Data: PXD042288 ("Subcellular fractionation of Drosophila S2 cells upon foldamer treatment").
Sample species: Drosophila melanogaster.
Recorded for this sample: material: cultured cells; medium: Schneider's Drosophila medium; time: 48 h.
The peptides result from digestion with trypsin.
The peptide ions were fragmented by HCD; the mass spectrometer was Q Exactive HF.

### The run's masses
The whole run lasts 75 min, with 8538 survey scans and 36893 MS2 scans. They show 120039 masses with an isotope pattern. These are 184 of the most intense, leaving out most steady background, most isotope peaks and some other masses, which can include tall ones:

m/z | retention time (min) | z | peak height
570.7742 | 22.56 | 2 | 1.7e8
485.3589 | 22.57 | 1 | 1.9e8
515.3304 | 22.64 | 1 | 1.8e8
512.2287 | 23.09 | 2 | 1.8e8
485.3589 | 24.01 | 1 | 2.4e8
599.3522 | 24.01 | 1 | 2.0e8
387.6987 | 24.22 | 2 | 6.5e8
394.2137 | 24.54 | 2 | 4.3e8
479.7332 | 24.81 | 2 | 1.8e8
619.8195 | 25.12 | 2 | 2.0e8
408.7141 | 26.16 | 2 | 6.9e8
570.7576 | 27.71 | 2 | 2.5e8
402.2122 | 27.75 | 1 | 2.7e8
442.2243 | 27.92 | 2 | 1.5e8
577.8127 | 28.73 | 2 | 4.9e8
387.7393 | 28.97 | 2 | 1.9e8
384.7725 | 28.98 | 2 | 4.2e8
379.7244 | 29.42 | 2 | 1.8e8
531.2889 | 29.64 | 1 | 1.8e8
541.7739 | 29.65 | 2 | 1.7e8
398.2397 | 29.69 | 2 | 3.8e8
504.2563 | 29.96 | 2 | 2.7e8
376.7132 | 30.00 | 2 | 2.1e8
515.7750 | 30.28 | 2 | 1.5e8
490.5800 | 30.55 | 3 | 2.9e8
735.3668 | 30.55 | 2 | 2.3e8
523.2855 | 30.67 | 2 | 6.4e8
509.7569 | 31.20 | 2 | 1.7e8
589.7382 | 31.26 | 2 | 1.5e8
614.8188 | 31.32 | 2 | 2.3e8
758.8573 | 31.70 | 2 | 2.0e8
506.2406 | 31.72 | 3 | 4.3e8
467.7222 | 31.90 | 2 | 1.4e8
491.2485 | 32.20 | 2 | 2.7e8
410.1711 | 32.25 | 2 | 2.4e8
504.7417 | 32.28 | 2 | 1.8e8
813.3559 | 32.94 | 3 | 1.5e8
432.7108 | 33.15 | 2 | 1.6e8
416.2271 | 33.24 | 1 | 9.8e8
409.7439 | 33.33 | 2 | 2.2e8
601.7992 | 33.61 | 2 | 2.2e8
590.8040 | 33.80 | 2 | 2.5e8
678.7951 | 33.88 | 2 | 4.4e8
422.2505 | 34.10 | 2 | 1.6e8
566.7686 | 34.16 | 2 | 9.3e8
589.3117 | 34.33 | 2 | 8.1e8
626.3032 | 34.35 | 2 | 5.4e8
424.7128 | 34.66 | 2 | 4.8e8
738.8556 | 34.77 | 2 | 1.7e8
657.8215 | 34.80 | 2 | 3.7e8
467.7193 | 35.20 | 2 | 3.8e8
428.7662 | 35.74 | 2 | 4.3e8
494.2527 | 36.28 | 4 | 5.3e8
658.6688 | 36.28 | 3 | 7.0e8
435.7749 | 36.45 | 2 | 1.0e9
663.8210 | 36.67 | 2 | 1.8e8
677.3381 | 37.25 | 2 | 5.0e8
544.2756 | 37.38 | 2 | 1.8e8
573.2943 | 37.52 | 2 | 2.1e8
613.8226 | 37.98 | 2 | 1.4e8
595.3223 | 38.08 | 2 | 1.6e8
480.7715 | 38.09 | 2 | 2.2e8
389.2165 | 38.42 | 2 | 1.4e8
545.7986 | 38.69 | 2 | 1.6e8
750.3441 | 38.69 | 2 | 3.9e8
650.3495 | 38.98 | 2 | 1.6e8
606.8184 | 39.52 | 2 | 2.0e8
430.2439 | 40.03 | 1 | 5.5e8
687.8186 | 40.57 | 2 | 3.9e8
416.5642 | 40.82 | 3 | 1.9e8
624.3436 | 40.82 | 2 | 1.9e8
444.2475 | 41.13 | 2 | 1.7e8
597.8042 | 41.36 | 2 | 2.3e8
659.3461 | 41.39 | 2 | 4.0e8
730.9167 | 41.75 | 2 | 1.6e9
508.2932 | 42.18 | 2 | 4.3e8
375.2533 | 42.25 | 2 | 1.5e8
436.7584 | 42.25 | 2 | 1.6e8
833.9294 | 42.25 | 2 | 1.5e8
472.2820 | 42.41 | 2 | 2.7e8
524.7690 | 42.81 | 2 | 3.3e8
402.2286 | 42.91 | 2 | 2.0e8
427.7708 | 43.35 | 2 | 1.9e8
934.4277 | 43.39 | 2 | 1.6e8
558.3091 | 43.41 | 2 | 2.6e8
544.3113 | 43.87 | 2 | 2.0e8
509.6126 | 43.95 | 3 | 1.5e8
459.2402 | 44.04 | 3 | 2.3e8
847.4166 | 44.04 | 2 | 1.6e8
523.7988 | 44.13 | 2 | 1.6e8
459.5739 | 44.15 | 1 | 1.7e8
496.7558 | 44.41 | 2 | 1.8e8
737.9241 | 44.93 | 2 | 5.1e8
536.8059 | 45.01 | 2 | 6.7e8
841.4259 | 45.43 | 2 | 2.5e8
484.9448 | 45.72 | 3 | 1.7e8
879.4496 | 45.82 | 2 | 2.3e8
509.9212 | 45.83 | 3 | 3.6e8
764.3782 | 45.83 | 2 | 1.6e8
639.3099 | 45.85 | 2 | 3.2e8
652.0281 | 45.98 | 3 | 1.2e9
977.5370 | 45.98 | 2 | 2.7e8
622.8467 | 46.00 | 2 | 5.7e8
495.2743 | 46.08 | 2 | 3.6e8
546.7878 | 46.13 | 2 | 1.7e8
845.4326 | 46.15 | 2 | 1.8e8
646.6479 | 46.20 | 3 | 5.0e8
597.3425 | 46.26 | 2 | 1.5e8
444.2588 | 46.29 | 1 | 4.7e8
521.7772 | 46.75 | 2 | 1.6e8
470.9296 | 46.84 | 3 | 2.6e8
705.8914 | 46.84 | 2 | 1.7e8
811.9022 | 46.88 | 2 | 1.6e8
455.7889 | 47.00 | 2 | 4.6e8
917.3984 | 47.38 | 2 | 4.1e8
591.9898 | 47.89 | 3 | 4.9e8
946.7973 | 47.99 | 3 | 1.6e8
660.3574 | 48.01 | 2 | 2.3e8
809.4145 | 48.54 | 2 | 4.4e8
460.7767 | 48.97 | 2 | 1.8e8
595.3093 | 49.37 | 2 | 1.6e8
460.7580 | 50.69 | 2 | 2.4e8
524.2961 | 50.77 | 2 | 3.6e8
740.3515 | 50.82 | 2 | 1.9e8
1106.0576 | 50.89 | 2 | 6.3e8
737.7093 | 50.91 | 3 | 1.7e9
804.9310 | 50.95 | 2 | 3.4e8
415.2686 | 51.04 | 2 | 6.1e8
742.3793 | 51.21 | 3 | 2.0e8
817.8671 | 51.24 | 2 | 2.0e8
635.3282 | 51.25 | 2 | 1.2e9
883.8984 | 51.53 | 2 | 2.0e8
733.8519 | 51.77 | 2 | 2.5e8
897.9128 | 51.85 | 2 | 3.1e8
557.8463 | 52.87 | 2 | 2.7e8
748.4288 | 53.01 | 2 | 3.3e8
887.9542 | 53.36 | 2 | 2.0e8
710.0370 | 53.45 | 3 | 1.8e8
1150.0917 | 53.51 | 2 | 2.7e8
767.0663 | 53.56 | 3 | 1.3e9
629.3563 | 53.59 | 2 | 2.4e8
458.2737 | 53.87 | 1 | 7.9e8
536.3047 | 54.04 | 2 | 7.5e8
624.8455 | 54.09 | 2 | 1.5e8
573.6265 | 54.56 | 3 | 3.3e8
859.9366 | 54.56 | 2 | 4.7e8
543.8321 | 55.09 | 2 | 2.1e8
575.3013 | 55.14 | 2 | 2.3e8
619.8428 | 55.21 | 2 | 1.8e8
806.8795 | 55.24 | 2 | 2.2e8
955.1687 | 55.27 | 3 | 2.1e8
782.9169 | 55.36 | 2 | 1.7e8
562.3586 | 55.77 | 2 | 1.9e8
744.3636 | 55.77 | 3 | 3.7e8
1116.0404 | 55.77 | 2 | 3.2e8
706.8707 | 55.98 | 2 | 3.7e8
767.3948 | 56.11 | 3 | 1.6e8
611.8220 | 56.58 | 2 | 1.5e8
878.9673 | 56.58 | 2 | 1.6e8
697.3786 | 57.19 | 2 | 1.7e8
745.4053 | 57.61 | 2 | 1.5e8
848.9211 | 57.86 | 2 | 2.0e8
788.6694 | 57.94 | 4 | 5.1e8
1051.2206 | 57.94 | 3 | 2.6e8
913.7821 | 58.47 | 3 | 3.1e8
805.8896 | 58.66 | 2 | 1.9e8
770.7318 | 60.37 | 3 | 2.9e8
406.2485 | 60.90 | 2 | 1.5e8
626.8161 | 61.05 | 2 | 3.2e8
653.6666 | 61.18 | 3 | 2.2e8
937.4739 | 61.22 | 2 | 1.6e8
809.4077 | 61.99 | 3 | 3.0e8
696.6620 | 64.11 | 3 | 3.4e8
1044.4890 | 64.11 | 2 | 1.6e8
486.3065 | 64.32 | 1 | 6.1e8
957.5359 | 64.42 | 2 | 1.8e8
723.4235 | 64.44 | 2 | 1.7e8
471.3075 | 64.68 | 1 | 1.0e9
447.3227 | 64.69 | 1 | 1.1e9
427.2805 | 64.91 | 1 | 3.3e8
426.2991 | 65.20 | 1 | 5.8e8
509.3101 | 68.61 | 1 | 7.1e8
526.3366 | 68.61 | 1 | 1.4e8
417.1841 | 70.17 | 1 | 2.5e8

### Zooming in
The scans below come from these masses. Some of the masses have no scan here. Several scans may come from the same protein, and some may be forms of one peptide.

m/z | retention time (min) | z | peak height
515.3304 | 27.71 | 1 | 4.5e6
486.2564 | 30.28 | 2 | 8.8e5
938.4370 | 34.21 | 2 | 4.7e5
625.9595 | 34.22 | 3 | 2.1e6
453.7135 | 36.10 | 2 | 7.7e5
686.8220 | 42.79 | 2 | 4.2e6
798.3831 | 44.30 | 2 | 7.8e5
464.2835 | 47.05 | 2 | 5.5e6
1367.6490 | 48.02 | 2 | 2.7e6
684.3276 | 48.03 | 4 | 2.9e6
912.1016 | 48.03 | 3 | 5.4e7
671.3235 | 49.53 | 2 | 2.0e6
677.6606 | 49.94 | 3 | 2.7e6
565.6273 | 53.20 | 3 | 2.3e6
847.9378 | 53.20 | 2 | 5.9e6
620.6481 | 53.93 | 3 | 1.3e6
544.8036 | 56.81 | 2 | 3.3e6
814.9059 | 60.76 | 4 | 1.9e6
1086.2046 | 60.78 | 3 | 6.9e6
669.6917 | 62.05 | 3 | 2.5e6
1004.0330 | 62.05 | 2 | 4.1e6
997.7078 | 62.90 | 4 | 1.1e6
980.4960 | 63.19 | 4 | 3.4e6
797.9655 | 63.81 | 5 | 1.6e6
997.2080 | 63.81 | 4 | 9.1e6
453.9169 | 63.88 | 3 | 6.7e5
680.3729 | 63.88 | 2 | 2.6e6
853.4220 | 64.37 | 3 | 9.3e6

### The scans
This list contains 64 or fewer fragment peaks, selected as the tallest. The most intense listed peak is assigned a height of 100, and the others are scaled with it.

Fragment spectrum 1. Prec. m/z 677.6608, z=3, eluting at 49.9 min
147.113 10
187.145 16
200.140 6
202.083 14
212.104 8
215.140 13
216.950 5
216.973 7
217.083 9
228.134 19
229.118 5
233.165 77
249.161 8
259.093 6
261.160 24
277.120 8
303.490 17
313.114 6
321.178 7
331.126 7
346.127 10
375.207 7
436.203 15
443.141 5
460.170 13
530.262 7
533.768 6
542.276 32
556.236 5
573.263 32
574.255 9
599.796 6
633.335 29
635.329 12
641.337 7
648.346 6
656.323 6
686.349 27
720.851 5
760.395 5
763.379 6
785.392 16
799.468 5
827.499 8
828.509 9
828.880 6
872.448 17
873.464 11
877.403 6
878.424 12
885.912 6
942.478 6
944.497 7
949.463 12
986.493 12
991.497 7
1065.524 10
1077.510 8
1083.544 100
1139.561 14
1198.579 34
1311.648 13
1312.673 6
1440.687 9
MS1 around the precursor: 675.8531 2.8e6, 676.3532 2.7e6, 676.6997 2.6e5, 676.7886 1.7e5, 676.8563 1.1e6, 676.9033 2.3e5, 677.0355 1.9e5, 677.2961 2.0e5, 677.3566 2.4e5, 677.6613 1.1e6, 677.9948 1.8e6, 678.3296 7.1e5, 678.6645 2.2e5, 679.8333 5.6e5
Assignments:
- 147.11: y1
- 200.14: LN-CO internal
- 202.08: NS internal
- 212.10: PN internal
- 217.08: SE internal
- 228.13: LN internal
- 229.12: LD internal
- 233.17: a2
- 259.09: EE internal
- 261.16: b2
- 313.11: NSE-H2O internal
- 321.18: y3
- 331.13: NSE internal
- 346.13: SEE internal
- 375.21: b3
- 436.20: y4
- 460.17: NSEE internal
- 533.77: y10-NH3 2+
- 542.28: y10 2+
- 556.24: y5-NH3
- 573.26: y5
- 574.26: b5-NH3
- 599.80: y11 2+
- 648.35: PNSVLH internal
- 656.32: y12 2+
- 686.35: y6
- 720.85: y13 2+
- 828.88: y15 2+
- 872.45: y8
- 877.40: y16-NH3 2+
- 885.91: y16 2+
- 986.49: y9
- 1065.52: y10-H2O
- 1083.54: y10
- 1198.58: y11
- 1311.65: y12
- 1440.69: y13
Ranking:
- FLNSEELDPNSVLHDSSK (confident)
Protein: ABC-type glutathione-S-conjugate transporter (MRP, Q7KTC0)

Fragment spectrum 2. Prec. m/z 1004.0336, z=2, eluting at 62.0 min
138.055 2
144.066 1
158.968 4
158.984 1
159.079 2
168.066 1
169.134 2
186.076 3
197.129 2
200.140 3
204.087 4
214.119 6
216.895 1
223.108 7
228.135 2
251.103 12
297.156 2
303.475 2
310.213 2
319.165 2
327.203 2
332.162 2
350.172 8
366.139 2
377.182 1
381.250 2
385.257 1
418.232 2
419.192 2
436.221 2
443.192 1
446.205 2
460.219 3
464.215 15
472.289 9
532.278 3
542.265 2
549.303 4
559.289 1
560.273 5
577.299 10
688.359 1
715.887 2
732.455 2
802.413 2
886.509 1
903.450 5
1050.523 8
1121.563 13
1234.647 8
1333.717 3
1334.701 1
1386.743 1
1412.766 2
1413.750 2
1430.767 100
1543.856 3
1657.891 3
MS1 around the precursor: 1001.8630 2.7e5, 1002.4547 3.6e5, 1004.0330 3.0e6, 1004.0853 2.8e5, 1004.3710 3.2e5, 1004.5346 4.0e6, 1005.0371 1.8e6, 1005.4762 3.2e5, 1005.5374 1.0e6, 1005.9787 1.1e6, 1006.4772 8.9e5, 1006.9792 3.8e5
Assignments:
- 169.13: PV-CO internal
- 197.13: PV internal
- 200.14: NI-CO internal
- 214.12: VN internal
- 223.11: a2
- 228.14: NI internal
- 251.10: b2
- 310.21: IPV internal
- 327.20: VNI internal
- 332.16: b3-H2O
- 350.17: b3
- 377.18: YVN internal
- 381.25: PVIA internal
- 385.26: y3
- 436.22: a4
- 446.21: b4-H2O
- 464.22: b4
- 472.29: y4
- 549.30: a5
- 559.29: b5-H2O
- 560.27: b5-NH3
- 577.30: b5
- 688.36: y6
- 715.89: y13 2+
- 802.41: y7
- 886.51: b8
- 903.45: y8
- 1050.52: y9
- 1121.56: y10
- 1234.65: y11
- 1333.72: y12
- 1412.77: y13-H2O
- 1413.75: y13-NH3
- 1430.77: y13
- 1543.86: y14
- 1657.89: y15
Ranking:
- SYVNIPVIAFTNTDSPLR (confident)
Protein: Small ribosomal subunit protein uS2 (sta, P38979)

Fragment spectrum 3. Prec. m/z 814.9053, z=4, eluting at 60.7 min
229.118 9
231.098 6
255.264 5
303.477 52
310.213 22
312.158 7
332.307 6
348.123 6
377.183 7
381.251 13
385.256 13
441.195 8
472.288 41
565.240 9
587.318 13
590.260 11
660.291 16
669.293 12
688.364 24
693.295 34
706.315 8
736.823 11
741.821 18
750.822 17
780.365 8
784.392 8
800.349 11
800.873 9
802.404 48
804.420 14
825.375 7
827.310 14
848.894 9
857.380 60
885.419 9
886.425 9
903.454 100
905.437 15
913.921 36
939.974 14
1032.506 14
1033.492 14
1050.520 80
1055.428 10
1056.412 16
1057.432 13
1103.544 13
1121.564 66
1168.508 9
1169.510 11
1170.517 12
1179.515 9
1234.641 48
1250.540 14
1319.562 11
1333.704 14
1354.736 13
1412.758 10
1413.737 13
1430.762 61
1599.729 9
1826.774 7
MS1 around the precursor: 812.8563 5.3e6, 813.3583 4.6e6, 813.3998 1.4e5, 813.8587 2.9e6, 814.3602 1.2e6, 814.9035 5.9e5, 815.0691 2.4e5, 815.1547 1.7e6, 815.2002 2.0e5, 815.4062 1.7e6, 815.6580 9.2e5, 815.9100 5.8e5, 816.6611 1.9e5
Relative to scan 2, this peptide measures about 1249.54 Da heavier. Recurring here: scan 2's y6, y7, y8, y9, y10, y11, y12 and y13. Moved by the same mass: scan 2's b3 to 1599.73 (b14 here).
Assignments:
- 310.21: IPV internal
- 348.12: M[Oxidation]EA internal
- 377.18: YVN internal
- 381.25: PVIA internal
- 385.26: y3
- 472.29: y4
- 565.24: b5
- 587.32: y5
- 590.26: b10 2+
- 660.29: b12-H2O 2+
- 669.29: b12 2+
- 688.36: y6
- 693.30: b6
- 741.82: b13-H2O 2+
- 750.82: b13 2+
- 784.39: y7-H2O
- 800.35: b14 2+
- 802.40: y7
- 857.38: b15 2+
- 885.42: b8-H2O
- 886.43: y8-NH3
- 903.45: y8
- 913.92: b16 2+
- 1032.51: y9-H2O
- 1033.49: y9-NH3
- 1050.52: y9
- 1103.54: y10-H2O
- 1121.56: y10
- 1179.52: b10
- 1234.64: y11
- 1250.54: b11
- 1319.56: b12-H2O
- 1333.70: y12
- 1412.76: y13-H2O
- 1413.74: y13-NH3
- 1430.76: y13
- 1599.73: b14
Ranking:
- PNTDHQPIM[Oxidation]EASYVNIPVIAFTNTDSPLR (fairly confident)
Protein: Small ribosomal subunit protein uS2 (sta, P38979)

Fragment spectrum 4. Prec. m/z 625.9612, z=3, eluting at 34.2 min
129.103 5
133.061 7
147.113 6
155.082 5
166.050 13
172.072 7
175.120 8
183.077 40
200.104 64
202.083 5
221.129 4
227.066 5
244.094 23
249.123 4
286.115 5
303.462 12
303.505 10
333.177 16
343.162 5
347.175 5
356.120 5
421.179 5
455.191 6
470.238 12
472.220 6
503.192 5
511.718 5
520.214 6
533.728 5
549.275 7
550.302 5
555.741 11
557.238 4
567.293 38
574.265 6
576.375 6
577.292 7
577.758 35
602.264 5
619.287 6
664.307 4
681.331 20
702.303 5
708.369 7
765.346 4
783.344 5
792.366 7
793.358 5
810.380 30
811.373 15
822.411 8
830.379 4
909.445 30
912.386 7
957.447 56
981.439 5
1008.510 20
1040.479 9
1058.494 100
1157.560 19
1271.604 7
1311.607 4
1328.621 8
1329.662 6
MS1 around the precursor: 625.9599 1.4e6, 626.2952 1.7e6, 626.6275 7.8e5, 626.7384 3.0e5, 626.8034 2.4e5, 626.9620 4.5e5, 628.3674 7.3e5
Assignments:
- 129.10: y1-H2O
- 147.11: y1
- 172.07: NG internal
- 183.08: b2-NH3
- 200.10: b2
- 202.08: SN internal
- 221.13: TF-CO internal
- 249.12: TF internal
- 286.12: NGN internal
- 333.18: y3
- 347.18: b3
- 470.24: y4
- 549.28: y5-H2O
- 567.29: y5
- 664.31: y6-NH3
- 681.33: y6
- 765.35: y14 2+
- 792.37: y7-H2O
- 793.36: y7-NH3
- 810.38: y7
- 830.38: y15-NH3 2+
- 957.45: y8
- 1040.48: y9-H2O
- 1058.49: y9
- 1157.56: y10
- 1271.60: y11
- 1311.61: y12-NH3
- 1328.62: y12
Ranking:
- AQFSNGNVTFENPHGEK (confident)
Protein: ABC-type glutathione-S-conjugate transporter (MRP, Q7KTC0)
Likely co-fragmented peptide: DQVSNSAFVER (2+), giving y1 175.12, b2 244.09, b3 343.16, y4 550.30, y6 708.37, y7 822.41, y8 909.45, y9 1008.51

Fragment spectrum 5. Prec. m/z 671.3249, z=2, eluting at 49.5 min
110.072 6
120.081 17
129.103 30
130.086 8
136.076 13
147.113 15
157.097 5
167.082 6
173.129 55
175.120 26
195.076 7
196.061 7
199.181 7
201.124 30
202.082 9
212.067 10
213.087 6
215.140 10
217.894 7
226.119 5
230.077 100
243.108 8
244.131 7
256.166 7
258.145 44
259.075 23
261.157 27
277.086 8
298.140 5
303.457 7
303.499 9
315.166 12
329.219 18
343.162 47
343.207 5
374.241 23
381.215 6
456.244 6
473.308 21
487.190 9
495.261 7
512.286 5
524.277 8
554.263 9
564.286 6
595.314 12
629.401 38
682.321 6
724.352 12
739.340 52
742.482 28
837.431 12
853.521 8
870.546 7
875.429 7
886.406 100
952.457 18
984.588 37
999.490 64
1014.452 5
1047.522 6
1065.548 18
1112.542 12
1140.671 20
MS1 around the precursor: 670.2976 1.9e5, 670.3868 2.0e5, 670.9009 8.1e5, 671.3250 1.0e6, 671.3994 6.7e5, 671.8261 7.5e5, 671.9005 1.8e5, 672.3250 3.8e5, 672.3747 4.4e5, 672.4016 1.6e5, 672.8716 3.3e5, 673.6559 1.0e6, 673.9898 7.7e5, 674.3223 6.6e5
Assignments:
- 120.08: imm. F
- 136.08: imm. Y
- 175.12: y1
- 202.08: a2
- 212.07: b2-H2O
- 230.08: b2
- 315.17: a3
- 343.16: b3
- 456.24: b4
- 554.26: y4
- 682.32: y5
- 739.34: y6
- 886.41: y7
- 999.49: y8
Ranking:
- DNILFGQTYDR (confident)
Protein: ABC-type glutathione-S-conjugate transporter (MRP, Q7KTC0)

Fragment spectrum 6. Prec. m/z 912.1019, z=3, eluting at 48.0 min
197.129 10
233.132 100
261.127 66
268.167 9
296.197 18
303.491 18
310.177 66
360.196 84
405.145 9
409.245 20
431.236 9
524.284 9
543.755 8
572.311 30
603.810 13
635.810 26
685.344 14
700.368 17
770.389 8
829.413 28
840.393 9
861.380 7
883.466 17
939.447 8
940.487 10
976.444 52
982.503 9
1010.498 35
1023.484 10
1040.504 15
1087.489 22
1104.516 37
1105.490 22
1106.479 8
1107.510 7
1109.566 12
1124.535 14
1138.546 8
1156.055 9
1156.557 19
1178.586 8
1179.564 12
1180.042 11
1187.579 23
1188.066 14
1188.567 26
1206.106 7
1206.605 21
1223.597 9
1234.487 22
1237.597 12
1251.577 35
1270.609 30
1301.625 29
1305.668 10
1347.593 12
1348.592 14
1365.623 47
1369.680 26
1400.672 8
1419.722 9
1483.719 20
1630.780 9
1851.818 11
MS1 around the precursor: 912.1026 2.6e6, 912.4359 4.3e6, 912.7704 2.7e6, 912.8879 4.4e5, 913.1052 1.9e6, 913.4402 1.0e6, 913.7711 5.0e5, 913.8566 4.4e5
Assignments:
- 197.13: b2-CH4SO
- 233.13: a2
- 261.13: b2
- 296.20: b3-CH4SO
- 310.18: y2
- 360.20: b3
- 405.15: QM[Oxidation]E internal
- 409.25: y3
- 431.24: b4
- 543.76: y8-H2O 2+
- 572.31: y4
- 635.81: b12 2+
- 685.34: b13 2+
- 700.37: y5
- 770.39: b7
- 829.41: y6
- 883.47: b8
- 940.49: b9
- 976.44: y7
- 1040.50: y8-CH4SO
- 1087.49: y8-NH3
- 1104.52: y8
- 1138.55: b11-H2O
- 1156.06: y20-CH4SO 2+
- 1156.56: b11
- 1187.58: y9-CH4SO
- 1188.07: y20 2+
- 1188.57: y20 2+ iso1
- 1237.60: y21 2+
- 1251.58: y9
- 1270.61: b12
- 1301.63: y10-CH4SO
- 1347.59: y10-H2O
- 1348.59: y10-NH3
- 1365.62: y10
- 1369.68: b13
- 1419.72: b14-CH4SO
- 1483.72: b14
- 1630.78: b15
- 1851.82: y15
Ranking:
- M[Oxidation]LVATTHLGSENVNFQM[Oxidation]EQYVYK (confident)
Protein: Small ribosomal subunit protein uS2 (sta, P38979)

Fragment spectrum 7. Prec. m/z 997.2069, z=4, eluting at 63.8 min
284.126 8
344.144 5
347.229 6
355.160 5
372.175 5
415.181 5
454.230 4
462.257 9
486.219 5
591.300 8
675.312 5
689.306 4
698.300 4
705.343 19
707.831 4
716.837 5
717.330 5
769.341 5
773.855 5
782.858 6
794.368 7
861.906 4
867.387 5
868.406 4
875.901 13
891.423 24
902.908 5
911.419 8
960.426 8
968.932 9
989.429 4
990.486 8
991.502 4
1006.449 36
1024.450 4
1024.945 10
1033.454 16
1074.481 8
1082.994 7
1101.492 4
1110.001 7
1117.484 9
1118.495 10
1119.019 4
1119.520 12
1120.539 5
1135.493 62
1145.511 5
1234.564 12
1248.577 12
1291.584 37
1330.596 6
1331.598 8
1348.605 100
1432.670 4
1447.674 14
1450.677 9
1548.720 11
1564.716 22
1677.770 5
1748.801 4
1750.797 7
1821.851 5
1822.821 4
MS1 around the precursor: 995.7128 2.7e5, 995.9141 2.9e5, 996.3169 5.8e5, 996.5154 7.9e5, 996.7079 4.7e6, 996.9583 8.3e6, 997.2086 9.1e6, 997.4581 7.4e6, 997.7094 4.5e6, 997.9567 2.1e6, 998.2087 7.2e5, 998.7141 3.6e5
Assignments:
- 344.14: DEV internal
- 347.23: y3
- 372.18: b3
- 415.18: EAVD internal
- 462.26: y4
- 591.30: y5
- 675.31: b12 2+
- 705.34: y6
- 716.84: b13-H2O 2+
- 773.86: b14-H2O 2+
- 782.86: b14 2+
- 794.37: b7
- 867.39: b15-NH3 2+
- 875.90: b15 2+
- 891.42: b8
- 902.91: b16-NH3 2+
- 911.42: b16 2+
- 960.43: b17-NH3 2+
- 968.93: b17 2+
- 989.43: y8-NH3
- 990.49: b9
- 1006.45: y8
- 1024.45: b18-H2O 2+
- 1024.95: b18-NH3 2+
- 1033.45: b18 2+
- 1074.48: b19-NH3 2+
- 1082.99: b19 2+
- 1110.00: b20-NH3 2+
- 1117.48: y9-H2O
- 1118.50: y9-H2O iso1
- 1135.49: y9
- 1145.51: b21-NH3 2+
- 1234.56: y10
- 1248.58: b11
- 1291.58: y11
- 1330.60: y12-H2O
- 1331.60: y12-H2O iso1
- 1348.61: y12
- 1432.67: b13-H2O
- 1447.67: y13
- 1450.68: b13
- 1548.72: y14
- 1564.72: b14
- 1677.77: y15
- 1748.80: y16
- 1750.80: b15
Ranking:
- IEEAVDHPVEETTNWADEVAAETVGGVEDWNEDTVK with an M+2 precursor (confident)
Protein: Small ribosomal subunit protein uS2 (sta, P38979)

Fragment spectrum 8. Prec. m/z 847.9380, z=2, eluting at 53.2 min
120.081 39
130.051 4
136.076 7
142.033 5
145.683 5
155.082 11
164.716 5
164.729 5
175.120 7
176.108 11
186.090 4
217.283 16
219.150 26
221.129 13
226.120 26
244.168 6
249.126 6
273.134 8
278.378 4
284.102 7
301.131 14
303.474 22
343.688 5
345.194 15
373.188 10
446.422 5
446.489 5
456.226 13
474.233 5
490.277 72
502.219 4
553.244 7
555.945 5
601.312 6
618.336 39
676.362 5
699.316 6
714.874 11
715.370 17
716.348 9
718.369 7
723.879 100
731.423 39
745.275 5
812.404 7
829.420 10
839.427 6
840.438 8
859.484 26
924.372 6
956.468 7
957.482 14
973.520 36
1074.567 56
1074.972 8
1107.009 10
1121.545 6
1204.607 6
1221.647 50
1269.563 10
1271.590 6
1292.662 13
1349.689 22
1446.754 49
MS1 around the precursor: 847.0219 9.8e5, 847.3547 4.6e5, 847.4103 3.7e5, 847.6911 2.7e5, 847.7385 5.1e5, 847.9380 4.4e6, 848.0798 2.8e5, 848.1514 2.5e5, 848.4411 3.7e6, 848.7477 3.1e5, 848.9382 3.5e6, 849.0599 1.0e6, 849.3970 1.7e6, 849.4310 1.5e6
Assignments:
- 120.08: imm. F
- 155.08: PG internal
- 175.12: y1
- 221.13: a2
- 226.12: QP internal
- 249.13: b2
- 373.19: PGAF internal
- 456.23: b5-H2O
- 474.23: b5
- 490.28: y4
- 601.31: y5-NH3
- 618.34: y5
- 714.87: y13-H2O 2+
- 715.37: y13-NH3 2+
- 723.88: y13 2+
- 731.42: y6
- 839.43: precursor-NH3 2+
- 859.48: y7
- 973.52: y8
- 1074.57: y9
- 1204.61: y10-NH3
- 1221.65: y10
- 1292.66: y11
- 1349.69: y12
- 1446.75: y13
Ranking:
- FTPGAFTNQIQPAFR (confident)
Protein: Small ribosomal subunit protein uS2 (sta, P38979)

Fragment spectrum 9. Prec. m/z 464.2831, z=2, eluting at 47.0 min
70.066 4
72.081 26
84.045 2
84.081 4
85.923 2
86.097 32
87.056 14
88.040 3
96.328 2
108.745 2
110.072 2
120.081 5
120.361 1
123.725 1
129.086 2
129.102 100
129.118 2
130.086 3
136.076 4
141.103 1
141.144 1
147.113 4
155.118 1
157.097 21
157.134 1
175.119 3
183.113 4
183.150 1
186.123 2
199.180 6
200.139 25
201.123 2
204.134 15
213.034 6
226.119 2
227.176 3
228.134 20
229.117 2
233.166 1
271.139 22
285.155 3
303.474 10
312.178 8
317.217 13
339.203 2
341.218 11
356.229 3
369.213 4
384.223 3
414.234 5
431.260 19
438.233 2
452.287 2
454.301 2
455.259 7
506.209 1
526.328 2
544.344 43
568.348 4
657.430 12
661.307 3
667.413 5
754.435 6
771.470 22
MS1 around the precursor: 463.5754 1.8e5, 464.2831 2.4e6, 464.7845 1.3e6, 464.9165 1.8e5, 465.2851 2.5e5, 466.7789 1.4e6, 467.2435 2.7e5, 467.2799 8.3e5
Assignments:
- 72.08: imm. V
- 84.08: imm. K-NH3
- 86.10: imm. L/I
- 87.06: imm. N
- 129.10: a2
- 130.09: y1-NH3
- 147.11: y1
- 157.10: b2
- 186.12: y2-H2O
- 199.18: IL-CO internal
- 200.14: NI-CO internal
- 204.13: y2
- 227.18: IL internal
- 228.13: NI internal
- 271.14: b3
- 285.16: NLG internal
- 317.22: y3
- 341.22: NIL internal
- 356.23: a4
- 384.22: b4
- 414.23: y4-NH3
- 431.26: y4
- 454.30: ILNL internal
- 455.26: NILN internal
- 544.34: y5
- 657.43: y6
- 771.47: y7
Ranking:
- GVNILNLGK (confident)
Protein: Small ribosomal subunit protein uS2 (sta, P38979)

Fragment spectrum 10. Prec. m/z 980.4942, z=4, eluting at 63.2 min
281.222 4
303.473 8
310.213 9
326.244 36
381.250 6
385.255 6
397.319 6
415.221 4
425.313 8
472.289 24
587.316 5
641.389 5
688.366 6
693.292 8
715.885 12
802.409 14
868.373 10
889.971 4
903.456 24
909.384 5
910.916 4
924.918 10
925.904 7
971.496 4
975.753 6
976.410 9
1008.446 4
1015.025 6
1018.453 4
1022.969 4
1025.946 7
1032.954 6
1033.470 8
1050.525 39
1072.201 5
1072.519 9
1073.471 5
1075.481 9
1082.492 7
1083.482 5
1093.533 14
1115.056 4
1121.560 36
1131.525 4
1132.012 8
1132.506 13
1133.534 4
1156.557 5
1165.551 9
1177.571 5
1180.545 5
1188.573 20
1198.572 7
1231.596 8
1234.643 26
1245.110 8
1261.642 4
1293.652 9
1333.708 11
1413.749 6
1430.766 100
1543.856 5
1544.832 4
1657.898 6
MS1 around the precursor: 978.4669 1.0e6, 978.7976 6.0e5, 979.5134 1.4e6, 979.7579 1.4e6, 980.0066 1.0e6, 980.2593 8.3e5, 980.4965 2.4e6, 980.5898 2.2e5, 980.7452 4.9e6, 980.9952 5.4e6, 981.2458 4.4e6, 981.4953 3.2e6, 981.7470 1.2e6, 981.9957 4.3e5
Assignments: none
Ranking: no peptide assigned

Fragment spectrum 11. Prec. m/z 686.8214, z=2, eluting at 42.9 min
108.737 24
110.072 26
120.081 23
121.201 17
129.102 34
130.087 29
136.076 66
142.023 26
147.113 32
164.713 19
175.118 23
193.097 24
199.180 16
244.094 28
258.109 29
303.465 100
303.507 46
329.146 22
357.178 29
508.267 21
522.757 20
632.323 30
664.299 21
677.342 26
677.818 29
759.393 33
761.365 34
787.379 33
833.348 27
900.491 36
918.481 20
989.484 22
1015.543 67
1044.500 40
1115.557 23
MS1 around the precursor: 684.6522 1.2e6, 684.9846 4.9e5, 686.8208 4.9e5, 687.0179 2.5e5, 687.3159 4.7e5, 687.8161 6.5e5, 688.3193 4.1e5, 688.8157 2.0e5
Assignments:
- 129.10: y1-H2O
- 130.09: y1-NH3
- 147.11: y1
- 258.11: b2
- 329.15: b3
- 522.76: y8 2+
- 632.32: y5
- 677.82: precursor-H2O 2+
- 761.37: y6
- 1044.50: y8
- 1115.56: y9
Ranking:
- QEAPWELEQDK (confident)
Protein: ABC-type glutathione-S-conjugate transporter (MRP, Q7KTC0)

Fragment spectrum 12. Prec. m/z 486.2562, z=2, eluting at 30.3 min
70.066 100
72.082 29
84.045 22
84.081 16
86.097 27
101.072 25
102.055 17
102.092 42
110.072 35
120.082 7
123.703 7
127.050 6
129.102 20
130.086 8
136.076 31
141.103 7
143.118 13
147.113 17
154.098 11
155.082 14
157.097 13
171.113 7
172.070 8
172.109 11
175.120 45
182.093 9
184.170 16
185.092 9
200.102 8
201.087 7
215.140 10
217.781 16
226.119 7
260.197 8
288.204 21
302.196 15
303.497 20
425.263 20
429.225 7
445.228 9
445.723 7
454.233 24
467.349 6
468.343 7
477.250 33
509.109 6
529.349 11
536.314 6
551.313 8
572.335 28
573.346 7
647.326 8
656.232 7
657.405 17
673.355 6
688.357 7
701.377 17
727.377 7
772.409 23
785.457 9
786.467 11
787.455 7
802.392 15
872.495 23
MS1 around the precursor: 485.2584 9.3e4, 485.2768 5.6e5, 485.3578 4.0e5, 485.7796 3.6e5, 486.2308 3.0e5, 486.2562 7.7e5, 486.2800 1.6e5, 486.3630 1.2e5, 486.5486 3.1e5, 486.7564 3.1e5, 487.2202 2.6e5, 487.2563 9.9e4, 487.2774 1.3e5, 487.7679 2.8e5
Assignments:
- 84.05: imm. E-H2O
- 86.10: imm. L/I
- 101.07: a1
- 102.06: imm. E
- 110.07: imm. H
- 120.08: imm. F
- 172.11: a2
- 175.12: y1
- 182.09: b2-H2O
- 200.10: b2
- 288.20: y2
- 425.26: y3
- 477.25: precursor-H2O 2+
- 572.34: y4
- 701.38: y5
- 772.41: y6
Ranking:
- QAAEFHLR (confident)
Protein: Signal recognition particle subunit SRP72 (Srp72, Q5BHY9)

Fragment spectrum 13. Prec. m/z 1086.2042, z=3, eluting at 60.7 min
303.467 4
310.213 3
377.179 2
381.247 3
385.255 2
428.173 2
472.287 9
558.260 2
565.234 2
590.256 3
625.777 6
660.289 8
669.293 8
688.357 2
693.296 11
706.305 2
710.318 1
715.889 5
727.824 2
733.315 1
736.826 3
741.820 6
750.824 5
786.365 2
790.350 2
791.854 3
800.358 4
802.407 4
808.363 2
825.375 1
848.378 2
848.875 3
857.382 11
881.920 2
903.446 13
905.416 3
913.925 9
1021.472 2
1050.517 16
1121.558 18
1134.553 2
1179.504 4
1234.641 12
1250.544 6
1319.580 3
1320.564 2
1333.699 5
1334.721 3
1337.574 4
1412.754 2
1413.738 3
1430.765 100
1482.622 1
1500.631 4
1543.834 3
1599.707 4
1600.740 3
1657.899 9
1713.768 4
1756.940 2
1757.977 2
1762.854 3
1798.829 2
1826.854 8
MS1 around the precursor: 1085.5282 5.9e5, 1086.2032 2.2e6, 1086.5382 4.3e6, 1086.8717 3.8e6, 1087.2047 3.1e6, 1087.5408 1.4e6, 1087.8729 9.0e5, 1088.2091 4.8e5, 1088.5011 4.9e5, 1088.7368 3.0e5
Same neutral mass as scan 3, in a different charge state and at about the same time. Shared peaks include scan 3's y4, y6, y7, y9, y10, y11, y12 and y13.
Assignments:
- 310.21: IPV internal
- 377.18: YVN internal
- 381.25: PVIA internal
- 385.26: y3
- 428.17: b4
- 472.29: y4
- 558.26: PIM[Oxidation]EA internal
- 565.23: b5
- 590.26: b10 2+
- 625.78: b11 2+
- 660.29: b12-H2O 2+
- 669.29: b12 2+
- 688.36: y6
- 693.30: b6
- 715.89: y13 2+
- 741.82: b13-H2O 2+
- 750.82: b13 2+
- 790.35: b7
- 791.85: b14-NH3 2+
- 800.36: b14 2+
- 802.41: y7
- 848.38: b15-H2O 2+
- 848.88: b15-NH3 2+
- 857.38: b15 2+
- 903.45: b8
- 905.42: b16-NH3 2+
- 913.93: b16 2+
- 1050.52: y9
- 1121.56: y10
- 1179.50: b10
- 1234.64: y11
- 1250.54: b11
- 1319.58: b12-H2O
- 1320.56: b12-NH3
- 1333.70: y12
- 1337.57: b12
- 1412.75: y13-H2O
- 1413.74: y13-NH3
- 1430.77: y13
- 1482.62: b13-H2O
- 1500.63: b13
- 1543.83: y14
- 1599.71: b14
- 1657.90: y15
- 1713.77: b15
- 1756.94: y16
- 1798.83: a16
- 1826.85: b16
Ranking:
- PNTDHQPIM[Oxidation]EASYVNIPVIAFTNTDSPLR (confident)
Protein: Small ribosomal subunit protein uS2 (sta, P38979)

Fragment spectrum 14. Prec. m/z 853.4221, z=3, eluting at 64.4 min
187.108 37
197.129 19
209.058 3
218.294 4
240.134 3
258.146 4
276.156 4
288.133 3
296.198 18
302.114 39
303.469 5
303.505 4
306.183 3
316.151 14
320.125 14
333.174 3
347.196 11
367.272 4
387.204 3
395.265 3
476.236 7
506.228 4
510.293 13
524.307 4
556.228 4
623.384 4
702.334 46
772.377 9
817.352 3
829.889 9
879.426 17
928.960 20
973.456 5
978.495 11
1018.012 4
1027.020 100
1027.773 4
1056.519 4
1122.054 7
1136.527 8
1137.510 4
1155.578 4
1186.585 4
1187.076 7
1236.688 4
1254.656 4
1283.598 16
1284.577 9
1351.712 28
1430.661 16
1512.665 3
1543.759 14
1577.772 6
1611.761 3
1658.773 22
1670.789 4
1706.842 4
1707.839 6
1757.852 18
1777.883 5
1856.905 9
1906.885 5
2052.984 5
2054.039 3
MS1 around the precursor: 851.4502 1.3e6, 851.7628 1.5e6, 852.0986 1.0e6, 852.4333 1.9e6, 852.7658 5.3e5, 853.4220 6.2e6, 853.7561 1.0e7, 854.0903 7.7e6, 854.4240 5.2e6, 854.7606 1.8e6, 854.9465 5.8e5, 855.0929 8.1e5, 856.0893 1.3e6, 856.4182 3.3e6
Assignments:
- 187.11: b2
- 197.13: PV internal
- 258.15: y2-H2O
- 276.16: y2
- 288.13: W[Trp->Kynurenin]P internal
- 296.20: PVV internal
- 302.11: EW[Trp->Kynurenin]-H2O internal
- 316.15: b3
- 320.13: EW[Trp->Kynurenin] internal
- 347.20: y3
- 387.20: W[Trp->Kynurenin]PV internal
- 395.27: PVVV internal
- 476.24: y4
- 506.23: b4
- 510.29: PVVVD internal
- 556.23: PEEAE internal
- 772.38: y12 2+
- 817.35: y7
- 829.89: y13 2+
- 879.43: y14 2+
- 928.96: b15 2+
- 973.46: y8
- 978.50: y16 2+
- 1018.01: y17-H2O 2+
- 1027.02: y17 2+
- 1122.05: y18 2+
- 1136.53: y9
- 1186.59: y19 2+
- 1283.60: y10
- 1430.66: y11
- 1543.76: y12
- 1658.77: y13
- 1757.85: y14
- 1856.91: b15
Ranking:
- SVEW[Trp->Kynurenin]PVVVDLFFYRDPEEAEK (fairly confident)
Protein: Small ribosomal subunit protein uS2 (sta, P38979)

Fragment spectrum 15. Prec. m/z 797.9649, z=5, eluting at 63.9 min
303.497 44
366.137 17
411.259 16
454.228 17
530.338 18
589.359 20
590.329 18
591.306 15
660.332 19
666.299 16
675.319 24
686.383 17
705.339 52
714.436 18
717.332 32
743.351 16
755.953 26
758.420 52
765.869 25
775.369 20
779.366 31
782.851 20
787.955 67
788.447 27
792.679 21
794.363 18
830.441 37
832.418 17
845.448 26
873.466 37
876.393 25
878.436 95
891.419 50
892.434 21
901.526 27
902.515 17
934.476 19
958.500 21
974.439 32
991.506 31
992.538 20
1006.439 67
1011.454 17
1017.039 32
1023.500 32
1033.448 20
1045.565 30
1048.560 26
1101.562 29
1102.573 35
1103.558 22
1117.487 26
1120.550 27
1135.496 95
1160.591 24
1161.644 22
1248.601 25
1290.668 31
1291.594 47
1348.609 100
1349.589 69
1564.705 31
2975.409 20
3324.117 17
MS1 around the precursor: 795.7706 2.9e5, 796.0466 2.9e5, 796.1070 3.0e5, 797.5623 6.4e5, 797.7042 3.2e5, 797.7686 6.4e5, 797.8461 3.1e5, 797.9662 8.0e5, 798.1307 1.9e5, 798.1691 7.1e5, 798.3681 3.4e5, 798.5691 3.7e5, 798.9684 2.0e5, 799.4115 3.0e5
Assignments:
- 591.31: y5
- 666.30: b12-H2O 2+
- 675.32: b12 2+
- 705.34: y6
- 765.87: y14-H2O 2+
- 782.85: b14 2+
- 794.36: b7
- 891.42: b8
- 1006.44: y8
- 1033.45: b18 2+
- 1117.49: y21 2+
- 1135.50: y9
- 1291.59: y11
- 1348.61: y12
- 1564.71: b14
Ranking:
- IEEAVDHPVEETTNWADEVAAETVGGVEDWNEDTVK with an M+2 precursor (fairly confident)
Protein: Small ribosomal subunit protein uS2 (sta, P38979)

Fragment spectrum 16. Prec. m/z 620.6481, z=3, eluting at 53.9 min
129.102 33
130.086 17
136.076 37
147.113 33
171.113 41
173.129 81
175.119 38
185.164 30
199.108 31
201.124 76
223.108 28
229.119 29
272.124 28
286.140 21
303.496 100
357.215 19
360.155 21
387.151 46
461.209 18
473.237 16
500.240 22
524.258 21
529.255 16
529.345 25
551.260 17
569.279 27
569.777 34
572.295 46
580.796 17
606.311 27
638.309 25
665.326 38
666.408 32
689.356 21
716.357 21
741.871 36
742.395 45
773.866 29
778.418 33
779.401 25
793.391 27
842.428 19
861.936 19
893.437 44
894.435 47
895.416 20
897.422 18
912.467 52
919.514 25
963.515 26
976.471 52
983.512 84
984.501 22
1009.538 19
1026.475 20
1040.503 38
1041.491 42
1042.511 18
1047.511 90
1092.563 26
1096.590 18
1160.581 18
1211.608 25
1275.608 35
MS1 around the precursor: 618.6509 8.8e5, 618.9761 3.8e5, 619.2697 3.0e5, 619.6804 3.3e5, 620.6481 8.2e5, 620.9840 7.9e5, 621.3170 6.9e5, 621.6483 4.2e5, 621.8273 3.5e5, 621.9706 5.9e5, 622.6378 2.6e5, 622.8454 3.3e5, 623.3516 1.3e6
Assignments:
- 173.13: a2
- 175.12: y1
- 201.12: b2
- 272.12: DGV internal
- 286.14: IDG internal
- 387.15: DGVD internal
- 524.26: y9 2+
- 572.30: y4
- 580.80: y10 2+
- 606.31: y11-CH4SO 2+
- 638.31: y11 2+
- 716.36: y13 2+
- 741.87: y14-CH4SO 2+
- 742.40: y6
- 773.87: y14 2+
- 912.47: y8-CH4SO
- 976.47: y8
- 983.51: y9-CH4SO
- 1047.51: y9
- 1096.59: y10-CH4SO
- 1160.58: y10
- 1211.61: y11-CH4SO
- 1275.61: y11
Ranking:
- ISIDGVDIASM[Oxidation]GLHM[Oxidation]LR (confident)
Protein: ABC-type glutathione-S-conjugate transporter (MRP, Q7KTC0)

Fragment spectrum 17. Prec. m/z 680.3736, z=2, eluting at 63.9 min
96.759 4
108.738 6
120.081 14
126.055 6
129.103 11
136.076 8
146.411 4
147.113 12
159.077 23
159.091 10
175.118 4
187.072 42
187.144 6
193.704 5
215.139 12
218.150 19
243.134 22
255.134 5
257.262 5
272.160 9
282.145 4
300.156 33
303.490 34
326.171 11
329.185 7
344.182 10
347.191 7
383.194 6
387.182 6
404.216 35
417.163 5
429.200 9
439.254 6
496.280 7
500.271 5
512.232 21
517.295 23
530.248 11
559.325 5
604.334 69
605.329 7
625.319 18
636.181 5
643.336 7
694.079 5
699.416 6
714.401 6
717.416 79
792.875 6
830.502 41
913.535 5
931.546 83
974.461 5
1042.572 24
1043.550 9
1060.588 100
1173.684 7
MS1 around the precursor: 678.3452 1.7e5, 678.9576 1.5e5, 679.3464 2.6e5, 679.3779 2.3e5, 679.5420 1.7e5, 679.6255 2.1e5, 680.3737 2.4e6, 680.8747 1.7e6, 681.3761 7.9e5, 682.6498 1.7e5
Assignments:
- 129.10: y1-H2O
- 147.11: y1
- 159.08: a2
- 187.07: b2
- 187.14: TL-CO internal
- 215.14: TL internal
- 218.15: y2
- 243.13: IE internal
- 272.16: a3
- 282.15: b3-H2O
- 300.16: b3
- 326.17: IET-H2O internal
- 329.19: y3-H2O
- 344.18: IET internal
- 347.19: y3
- 387.18: y4-NH3
- 404.22: y4
- 429.20: b4
- 500.27: y5-NH3
- 512.23: b5-H2O
- 517.30: y5
- 530.25: b5
- 604.33: y6
- 625.32: b6-H2O
- 643.34: b6
- 717.42: y7
- 830.50: y8
- 913.54: y9-H2O
- 931.55: y9
- 1042.57: y10-H2O
- 1060.59: y10
- 1173.68: y11
Ranking:
- DAIETLLSLGEAK (confident)
Protein: Signal recognition particle subunit SRP72 (Srp72, Q5BHY9)

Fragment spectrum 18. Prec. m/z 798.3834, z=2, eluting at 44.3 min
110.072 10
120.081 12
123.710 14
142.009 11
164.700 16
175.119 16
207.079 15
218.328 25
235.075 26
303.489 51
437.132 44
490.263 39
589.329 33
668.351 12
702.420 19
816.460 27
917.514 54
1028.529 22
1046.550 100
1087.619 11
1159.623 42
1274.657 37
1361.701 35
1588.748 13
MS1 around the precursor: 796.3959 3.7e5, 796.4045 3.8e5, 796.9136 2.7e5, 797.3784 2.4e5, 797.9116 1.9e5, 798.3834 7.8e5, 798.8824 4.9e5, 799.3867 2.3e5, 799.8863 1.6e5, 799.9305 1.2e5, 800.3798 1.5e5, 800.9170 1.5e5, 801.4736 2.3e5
Assignments:
- 175.12: y1
- 207.08: a2
- 235.08: b2
- 437.13: b4
- 490.26: y4
- 589.33: y5
- 702.42: y6
- 816.46: y7
- 917.51: y8
- 1028.53: y9-H2O
- 1046.55: y9
- 1159.62: y10
- 1274.66: y11
- 1361.70: y12
Ranking:
- M[Oxidation]SSDIETNIVSVER (confident)
Protein: ABC-type glutathione-S-conjugate transporter (MRP, Q7KTC0)

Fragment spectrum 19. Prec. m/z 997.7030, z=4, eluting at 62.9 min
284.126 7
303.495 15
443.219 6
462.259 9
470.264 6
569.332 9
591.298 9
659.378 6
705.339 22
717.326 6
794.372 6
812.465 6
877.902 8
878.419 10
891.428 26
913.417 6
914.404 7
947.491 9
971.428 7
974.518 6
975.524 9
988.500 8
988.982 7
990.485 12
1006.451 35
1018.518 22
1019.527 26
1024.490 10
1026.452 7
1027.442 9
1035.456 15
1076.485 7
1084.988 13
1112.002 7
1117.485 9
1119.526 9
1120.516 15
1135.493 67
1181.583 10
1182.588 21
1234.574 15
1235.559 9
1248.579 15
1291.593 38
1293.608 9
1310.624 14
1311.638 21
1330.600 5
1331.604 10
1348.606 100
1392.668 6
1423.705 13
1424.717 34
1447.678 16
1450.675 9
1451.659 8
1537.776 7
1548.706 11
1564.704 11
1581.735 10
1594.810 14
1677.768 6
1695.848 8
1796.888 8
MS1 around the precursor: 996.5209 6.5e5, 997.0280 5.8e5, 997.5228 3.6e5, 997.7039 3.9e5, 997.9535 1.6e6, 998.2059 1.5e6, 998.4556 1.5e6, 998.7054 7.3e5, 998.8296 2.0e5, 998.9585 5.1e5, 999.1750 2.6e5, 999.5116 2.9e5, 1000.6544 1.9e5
Assignments:
- 443.22: b4
- 462.26: y4
- 591.30: y5
- 705.34: y6
- 794.37: b7
- 877.90: b15 2+
- 891.43: b8
- 913.42: b16 2+
- 990.49: b9
- 1006.45: y8
- 1024.49: y19 2+
- 1026.45: b18-H2O 2+
- 1035.46: b18 2+
- 1076.49: b19-NH3 2+
- 1084.99: b19 2+
- 1112.00: b20-NH3 2+
- 1117.49: y9-H2O
- 1119.53: b10
- 1120.52: b20 2+
- 1135.49: y9
- 1234.57: y10
- 1248.58: b11
- 1291.59: y11
- 1330.60: y12-H2O
- 1331.60: b12-H2O
- 1348.61: y12
- 1447.68: y13
- 1450.68: b13
- 1548.71: y14
- 1564.70: b14
- 1677.77: y15
Ranking:
- IEEAVDHPVEETTNW[Trp->Kynurenin]ADEVAAETVGGVEDWNEDTVK (fairly confident)
Protein: Small ribosomal subunit protein uS2 (sta, P38979)

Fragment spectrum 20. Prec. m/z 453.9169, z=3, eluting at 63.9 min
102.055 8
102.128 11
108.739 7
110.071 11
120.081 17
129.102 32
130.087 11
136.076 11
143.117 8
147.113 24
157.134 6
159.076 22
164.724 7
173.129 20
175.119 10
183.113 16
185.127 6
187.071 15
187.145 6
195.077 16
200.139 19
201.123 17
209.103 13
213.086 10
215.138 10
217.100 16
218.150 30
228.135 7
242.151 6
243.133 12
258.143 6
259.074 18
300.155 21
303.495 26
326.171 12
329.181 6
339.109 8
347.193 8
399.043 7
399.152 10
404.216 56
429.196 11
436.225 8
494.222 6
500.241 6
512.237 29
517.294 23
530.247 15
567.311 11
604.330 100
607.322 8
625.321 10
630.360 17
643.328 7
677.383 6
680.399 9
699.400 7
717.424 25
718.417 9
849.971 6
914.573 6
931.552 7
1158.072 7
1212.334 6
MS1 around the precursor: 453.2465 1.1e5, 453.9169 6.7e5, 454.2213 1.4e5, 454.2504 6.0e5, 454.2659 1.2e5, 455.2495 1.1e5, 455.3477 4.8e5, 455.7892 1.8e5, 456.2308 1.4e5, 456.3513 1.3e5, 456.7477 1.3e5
Same neutral mass as scan 17, at another charge and at about the same time. Shared peaks include scan 17's y1, y2, y3, y4, y5, y6, y7 and y9.
Assignments:
- 102.06: imm. E
- 129.10: y1-H2O
- 130.09: y1-NH3
- 147.11: y1
- 157.13: AI-CO internal
- 159.08: a2
- 185.13: AI internal
- 187.07: b2
- 187.15: TL-CO internal
- 200.14: y2-H2O
- 201.12: y2-NH3
- 215.14: TL internal
- 218.15: y2
- 243.13: IE internal
- 258.14: SLG internal
- 300.16: b3
- 329.18: y3-H2O
- 347.19: y3
- 404.22: y4
- 429.20: b4
- 512.24: b5-H2O
- 517.29: y5
- 530.25: b5
- 604.33: y6
- 625.32: b6-H2O
- 643.33: b6
- 699.40: y7-H2O
- 717.42: y7
- 931.55: y9
Ranking:
- DAIETLLSLGEAK (confident)
Protein: Signal recognition particle subunit SRP72 (Srp72, Q5BHY9)

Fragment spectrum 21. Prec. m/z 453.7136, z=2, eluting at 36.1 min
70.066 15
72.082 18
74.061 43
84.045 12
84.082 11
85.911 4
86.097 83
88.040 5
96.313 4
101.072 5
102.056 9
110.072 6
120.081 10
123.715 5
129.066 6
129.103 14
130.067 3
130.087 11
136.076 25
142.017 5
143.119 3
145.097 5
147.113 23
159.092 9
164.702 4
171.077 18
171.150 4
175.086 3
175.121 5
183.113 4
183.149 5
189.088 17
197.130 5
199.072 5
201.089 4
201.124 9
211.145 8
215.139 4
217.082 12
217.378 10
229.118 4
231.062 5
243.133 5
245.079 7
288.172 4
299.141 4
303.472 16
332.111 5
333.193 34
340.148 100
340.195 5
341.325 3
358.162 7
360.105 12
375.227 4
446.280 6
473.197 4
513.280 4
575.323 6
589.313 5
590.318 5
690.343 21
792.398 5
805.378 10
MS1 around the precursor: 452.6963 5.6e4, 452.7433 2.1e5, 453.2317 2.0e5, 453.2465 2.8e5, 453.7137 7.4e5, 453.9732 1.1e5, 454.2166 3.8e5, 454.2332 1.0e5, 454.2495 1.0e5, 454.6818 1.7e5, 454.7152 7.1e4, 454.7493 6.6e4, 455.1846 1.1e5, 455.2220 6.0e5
Assignments:
- 74.06: a1
- 84.05: imm. E-H2O
- 84.08: imm. K-NH3
- 86.10: imm. L/I
- 88.04: imm. D
- 102.06: imm. E
- 129.10: y1-H2O
- 130.09: y1-NH3
- 147.11: y1
- 159.09: imm. W
- 189.09: a2
- 199.07: b2-H2O
- 217.08: b2
- 332.11: b3
- 333.19: y2
- 358.16: DEI internal
- 360.11: DDE internal
- 446.28: y3
- 575.32: y4
- 690.34: y5
- 805.38: y6
Ranking:
- TDDEIWK (confident)
Protein: ABC-type glutathione-S-conjugate transporter (MRP, Q7KTC0)

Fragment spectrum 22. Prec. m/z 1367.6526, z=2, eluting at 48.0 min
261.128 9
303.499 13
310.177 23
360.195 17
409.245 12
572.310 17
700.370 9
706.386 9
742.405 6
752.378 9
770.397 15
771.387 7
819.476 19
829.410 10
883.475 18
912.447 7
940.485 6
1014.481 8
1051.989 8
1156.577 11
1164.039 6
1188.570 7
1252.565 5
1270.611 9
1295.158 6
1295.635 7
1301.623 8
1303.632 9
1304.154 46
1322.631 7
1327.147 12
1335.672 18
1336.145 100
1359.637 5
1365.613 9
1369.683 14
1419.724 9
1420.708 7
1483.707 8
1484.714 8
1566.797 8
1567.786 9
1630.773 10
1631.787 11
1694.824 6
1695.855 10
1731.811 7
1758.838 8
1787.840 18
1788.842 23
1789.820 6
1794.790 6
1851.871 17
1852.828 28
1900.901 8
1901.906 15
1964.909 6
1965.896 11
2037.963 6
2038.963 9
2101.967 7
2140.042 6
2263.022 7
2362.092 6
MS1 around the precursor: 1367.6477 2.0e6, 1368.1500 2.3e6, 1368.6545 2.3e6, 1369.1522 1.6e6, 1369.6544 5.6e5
Same neutral mass as scan 6, at another charge and at about the same time. Recurring here: that scan's b14, b15, y2, y3, y4, y5, y6 and y10.
Assignments:
- 261.13: b2
- 310.18: y2
- 360.20: b3
- 409.25: y3
- 572.31: y4
- 700.37: y5
- 706.39: b7-CH4SO
- 752.38: b7-H2O
- 770.40: b7
- 819.48: b8-CH4SO
- 829.41: y6
- 883.48: b8
- 912.45: y7-CH4SO
- 940.49: b9
- 1156.58: b11
- 1270.61: b12
- 1301.62: y10-CH4SO
- 1365.61: y10
- 1369.68: b13
- 1419.72: b14-CH4SO
- 1483.71: b14
- 1484.71: b14 iso1
- 1566.80: b15-CH4SO
- 1567.79: b15-CH4SO iso1
- 1630.77: b15
- 1631.79: b15 iso1
- 1758.84: b16
- 1794.79: y14
- 1900.90: y16-CH4SO
- 1901.91: y16-CH4SO iso1
- 1964.91: y16
- 1965.90: y16 iso1
- 2037.96: y17-CH4SO
- 2038.96: y17-CH4SO iso1
- 2101.97: y17
Ranking:
- M[Oxidation]LVATTHLGSENVNFQM[Oxidation]EQYVYK (confident)
Protein: Small ribosomal subunit protein uS2 (sta, P38979)

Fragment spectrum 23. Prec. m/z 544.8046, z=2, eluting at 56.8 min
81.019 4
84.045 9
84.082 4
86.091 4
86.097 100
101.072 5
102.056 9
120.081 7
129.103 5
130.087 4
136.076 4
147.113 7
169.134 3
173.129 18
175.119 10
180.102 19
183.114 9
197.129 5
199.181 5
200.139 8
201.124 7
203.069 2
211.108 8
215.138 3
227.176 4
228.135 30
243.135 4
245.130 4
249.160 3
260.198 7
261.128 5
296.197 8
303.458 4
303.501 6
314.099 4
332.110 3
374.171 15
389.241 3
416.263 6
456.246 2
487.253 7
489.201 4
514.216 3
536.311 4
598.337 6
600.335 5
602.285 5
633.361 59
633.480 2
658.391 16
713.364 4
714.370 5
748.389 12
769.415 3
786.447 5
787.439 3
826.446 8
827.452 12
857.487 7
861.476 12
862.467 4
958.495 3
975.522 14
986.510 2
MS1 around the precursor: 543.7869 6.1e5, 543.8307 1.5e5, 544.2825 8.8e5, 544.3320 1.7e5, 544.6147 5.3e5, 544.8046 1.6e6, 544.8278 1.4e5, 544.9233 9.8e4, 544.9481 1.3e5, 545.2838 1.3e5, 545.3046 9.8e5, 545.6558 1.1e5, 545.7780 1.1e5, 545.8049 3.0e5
Assignments:
- 84.05: imm. E-H2O
- 84.08: imm. K-NH3
- 86.10: imm. L/I
- 102.06: imm. E
- 120.08: imm. F
- 129.10: y1-H2O
- 130.09: y1-NH3
- 147.11: y1
- 200.14: a2
- 211.11: b2-NH3
- 215.14: EI-CO internal
- 228.14: b2
- 243.14: EI internal
- 245.13: PF internal
- 260.20: y2
- 374.17: PFE internal
- 389.24: y3
- 456.25: b4
- 489.20: DPFE internal
- 536.31: y4
- 633.36: y5
- 748.39: y6
- 861.48: y7
- 958.50: y8-NH3
- 975.52: y8
Ranking:
- INLDPFEIK (confident)
Protein: ABC-type glutathione-S-conjugate transporter (MRP, Q7KTC0)

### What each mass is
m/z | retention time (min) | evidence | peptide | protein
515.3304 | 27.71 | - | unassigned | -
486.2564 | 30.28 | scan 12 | QAAEFHLR | Srp72
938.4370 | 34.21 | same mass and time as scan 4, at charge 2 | AQFSNGNVTFENPHGEK | MRP
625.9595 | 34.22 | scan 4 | AQFSNGNVTFENPHGEK | MRP
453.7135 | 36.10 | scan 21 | TDDEIWK | MRP
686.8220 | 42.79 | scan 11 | QEAPWELEQDK | MRP
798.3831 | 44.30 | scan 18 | M[Oxidation]SSDIETNIVSVER | MRP
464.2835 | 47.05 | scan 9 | GVNILNLGK | sta
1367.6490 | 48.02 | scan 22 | M[Oxidation]LVATTHLGSENVNFQM[Oxidation]EQYVYK | sta
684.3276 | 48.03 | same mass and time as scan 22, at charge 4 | M[Oxidation]LVATTHLGSENVNFQM[Oxidation]EQYVYK | sta
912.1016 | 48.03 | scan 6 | M[Oxidation]LVATTHLGSENVNFQM[Oxidation]EQYVYK | sta
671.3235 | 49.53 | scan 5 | DNILFGQTYDR | MRP
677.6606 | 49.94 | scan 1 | FLNSEELDPNSVLHDSSK | MRP
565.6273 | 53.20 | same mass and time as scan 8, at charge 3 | FTPGAFTNQIQPAFR | sta
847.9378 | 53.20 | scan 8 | FTPGAFTNQIQPAFR | sta
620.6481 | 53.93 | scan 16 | ISIDGVDIASM[Oxidation]GLHM[Oxidation]LR | MRP
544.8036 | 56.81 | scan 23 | INLDPFEIK | MRP
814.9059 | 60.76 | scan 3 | PNTDHQPIM[Oxidation]EASYVNIPVIAFTNTDSPLR | sta
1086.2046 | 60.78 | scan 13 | PNTDHQPIM[Oxidation]EASYVNIPVIAFTNTDSPLR | sta
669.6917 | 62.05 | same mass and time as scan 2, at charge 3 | SYVNIPVIAFTNTDSPLR | sta
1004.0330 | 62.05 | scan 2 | SYVNIPVIAFTNTDSPLR | sta
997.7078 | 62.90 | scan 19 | IEEAVDHPVEETTNW[Trp->Kynurenin]ADEVAAETVGGVEDWNEDTVK | sta
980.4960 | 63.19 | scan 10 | unassigned | -
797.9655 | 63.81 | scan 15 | IEEAVDHPVEETTNWADEVAAETVGGVEDWNEDTVK with an M+2 precursor | sta
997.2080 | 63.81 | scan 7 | IEEAVDHPVEETTNWADEVAAETVGGVEDWNEDTVK with an M+2 precursor | sta
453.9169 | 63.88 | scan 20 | DAIETLLSLGEAK | Srp72
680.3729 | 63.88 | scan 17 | DAIETLLSLGEAK | Srp72
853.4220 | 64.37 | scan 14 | SVEW[Trp->Kynurenin]PVVVDLFFYRDPEEAEK | sta

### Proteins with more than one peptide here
- Scans 1, 4, 5, 11, 16, 18, 21 and 23: 8 peptides of ABC-type glutathione-S-conjugate transporter (MRP, Q7KTC0). These scans cover residues 295-311, 628-645, 727-737, 1266-1279, 1288-1298, 1368-1384 and 1403-1418 of its 1549 residues.
- Scans 2, 3, 6, 7, 8, 9, 13, 14, 15, 19 and 22: 7 peptides of Small ribosomal subunit protein uS2 (sta, P38979). These scans cover residues 18-40, 45-53, 103-117, 127-155, 192-212 and 226-261 of its 270 residues.
- Scans 12, 17 and 20: 2 peptides of Signal recognition particle subunit SRP72 (Srp72, Q5BHY9). These scans cover residues 385-397 and 446-453 of its 650 residues.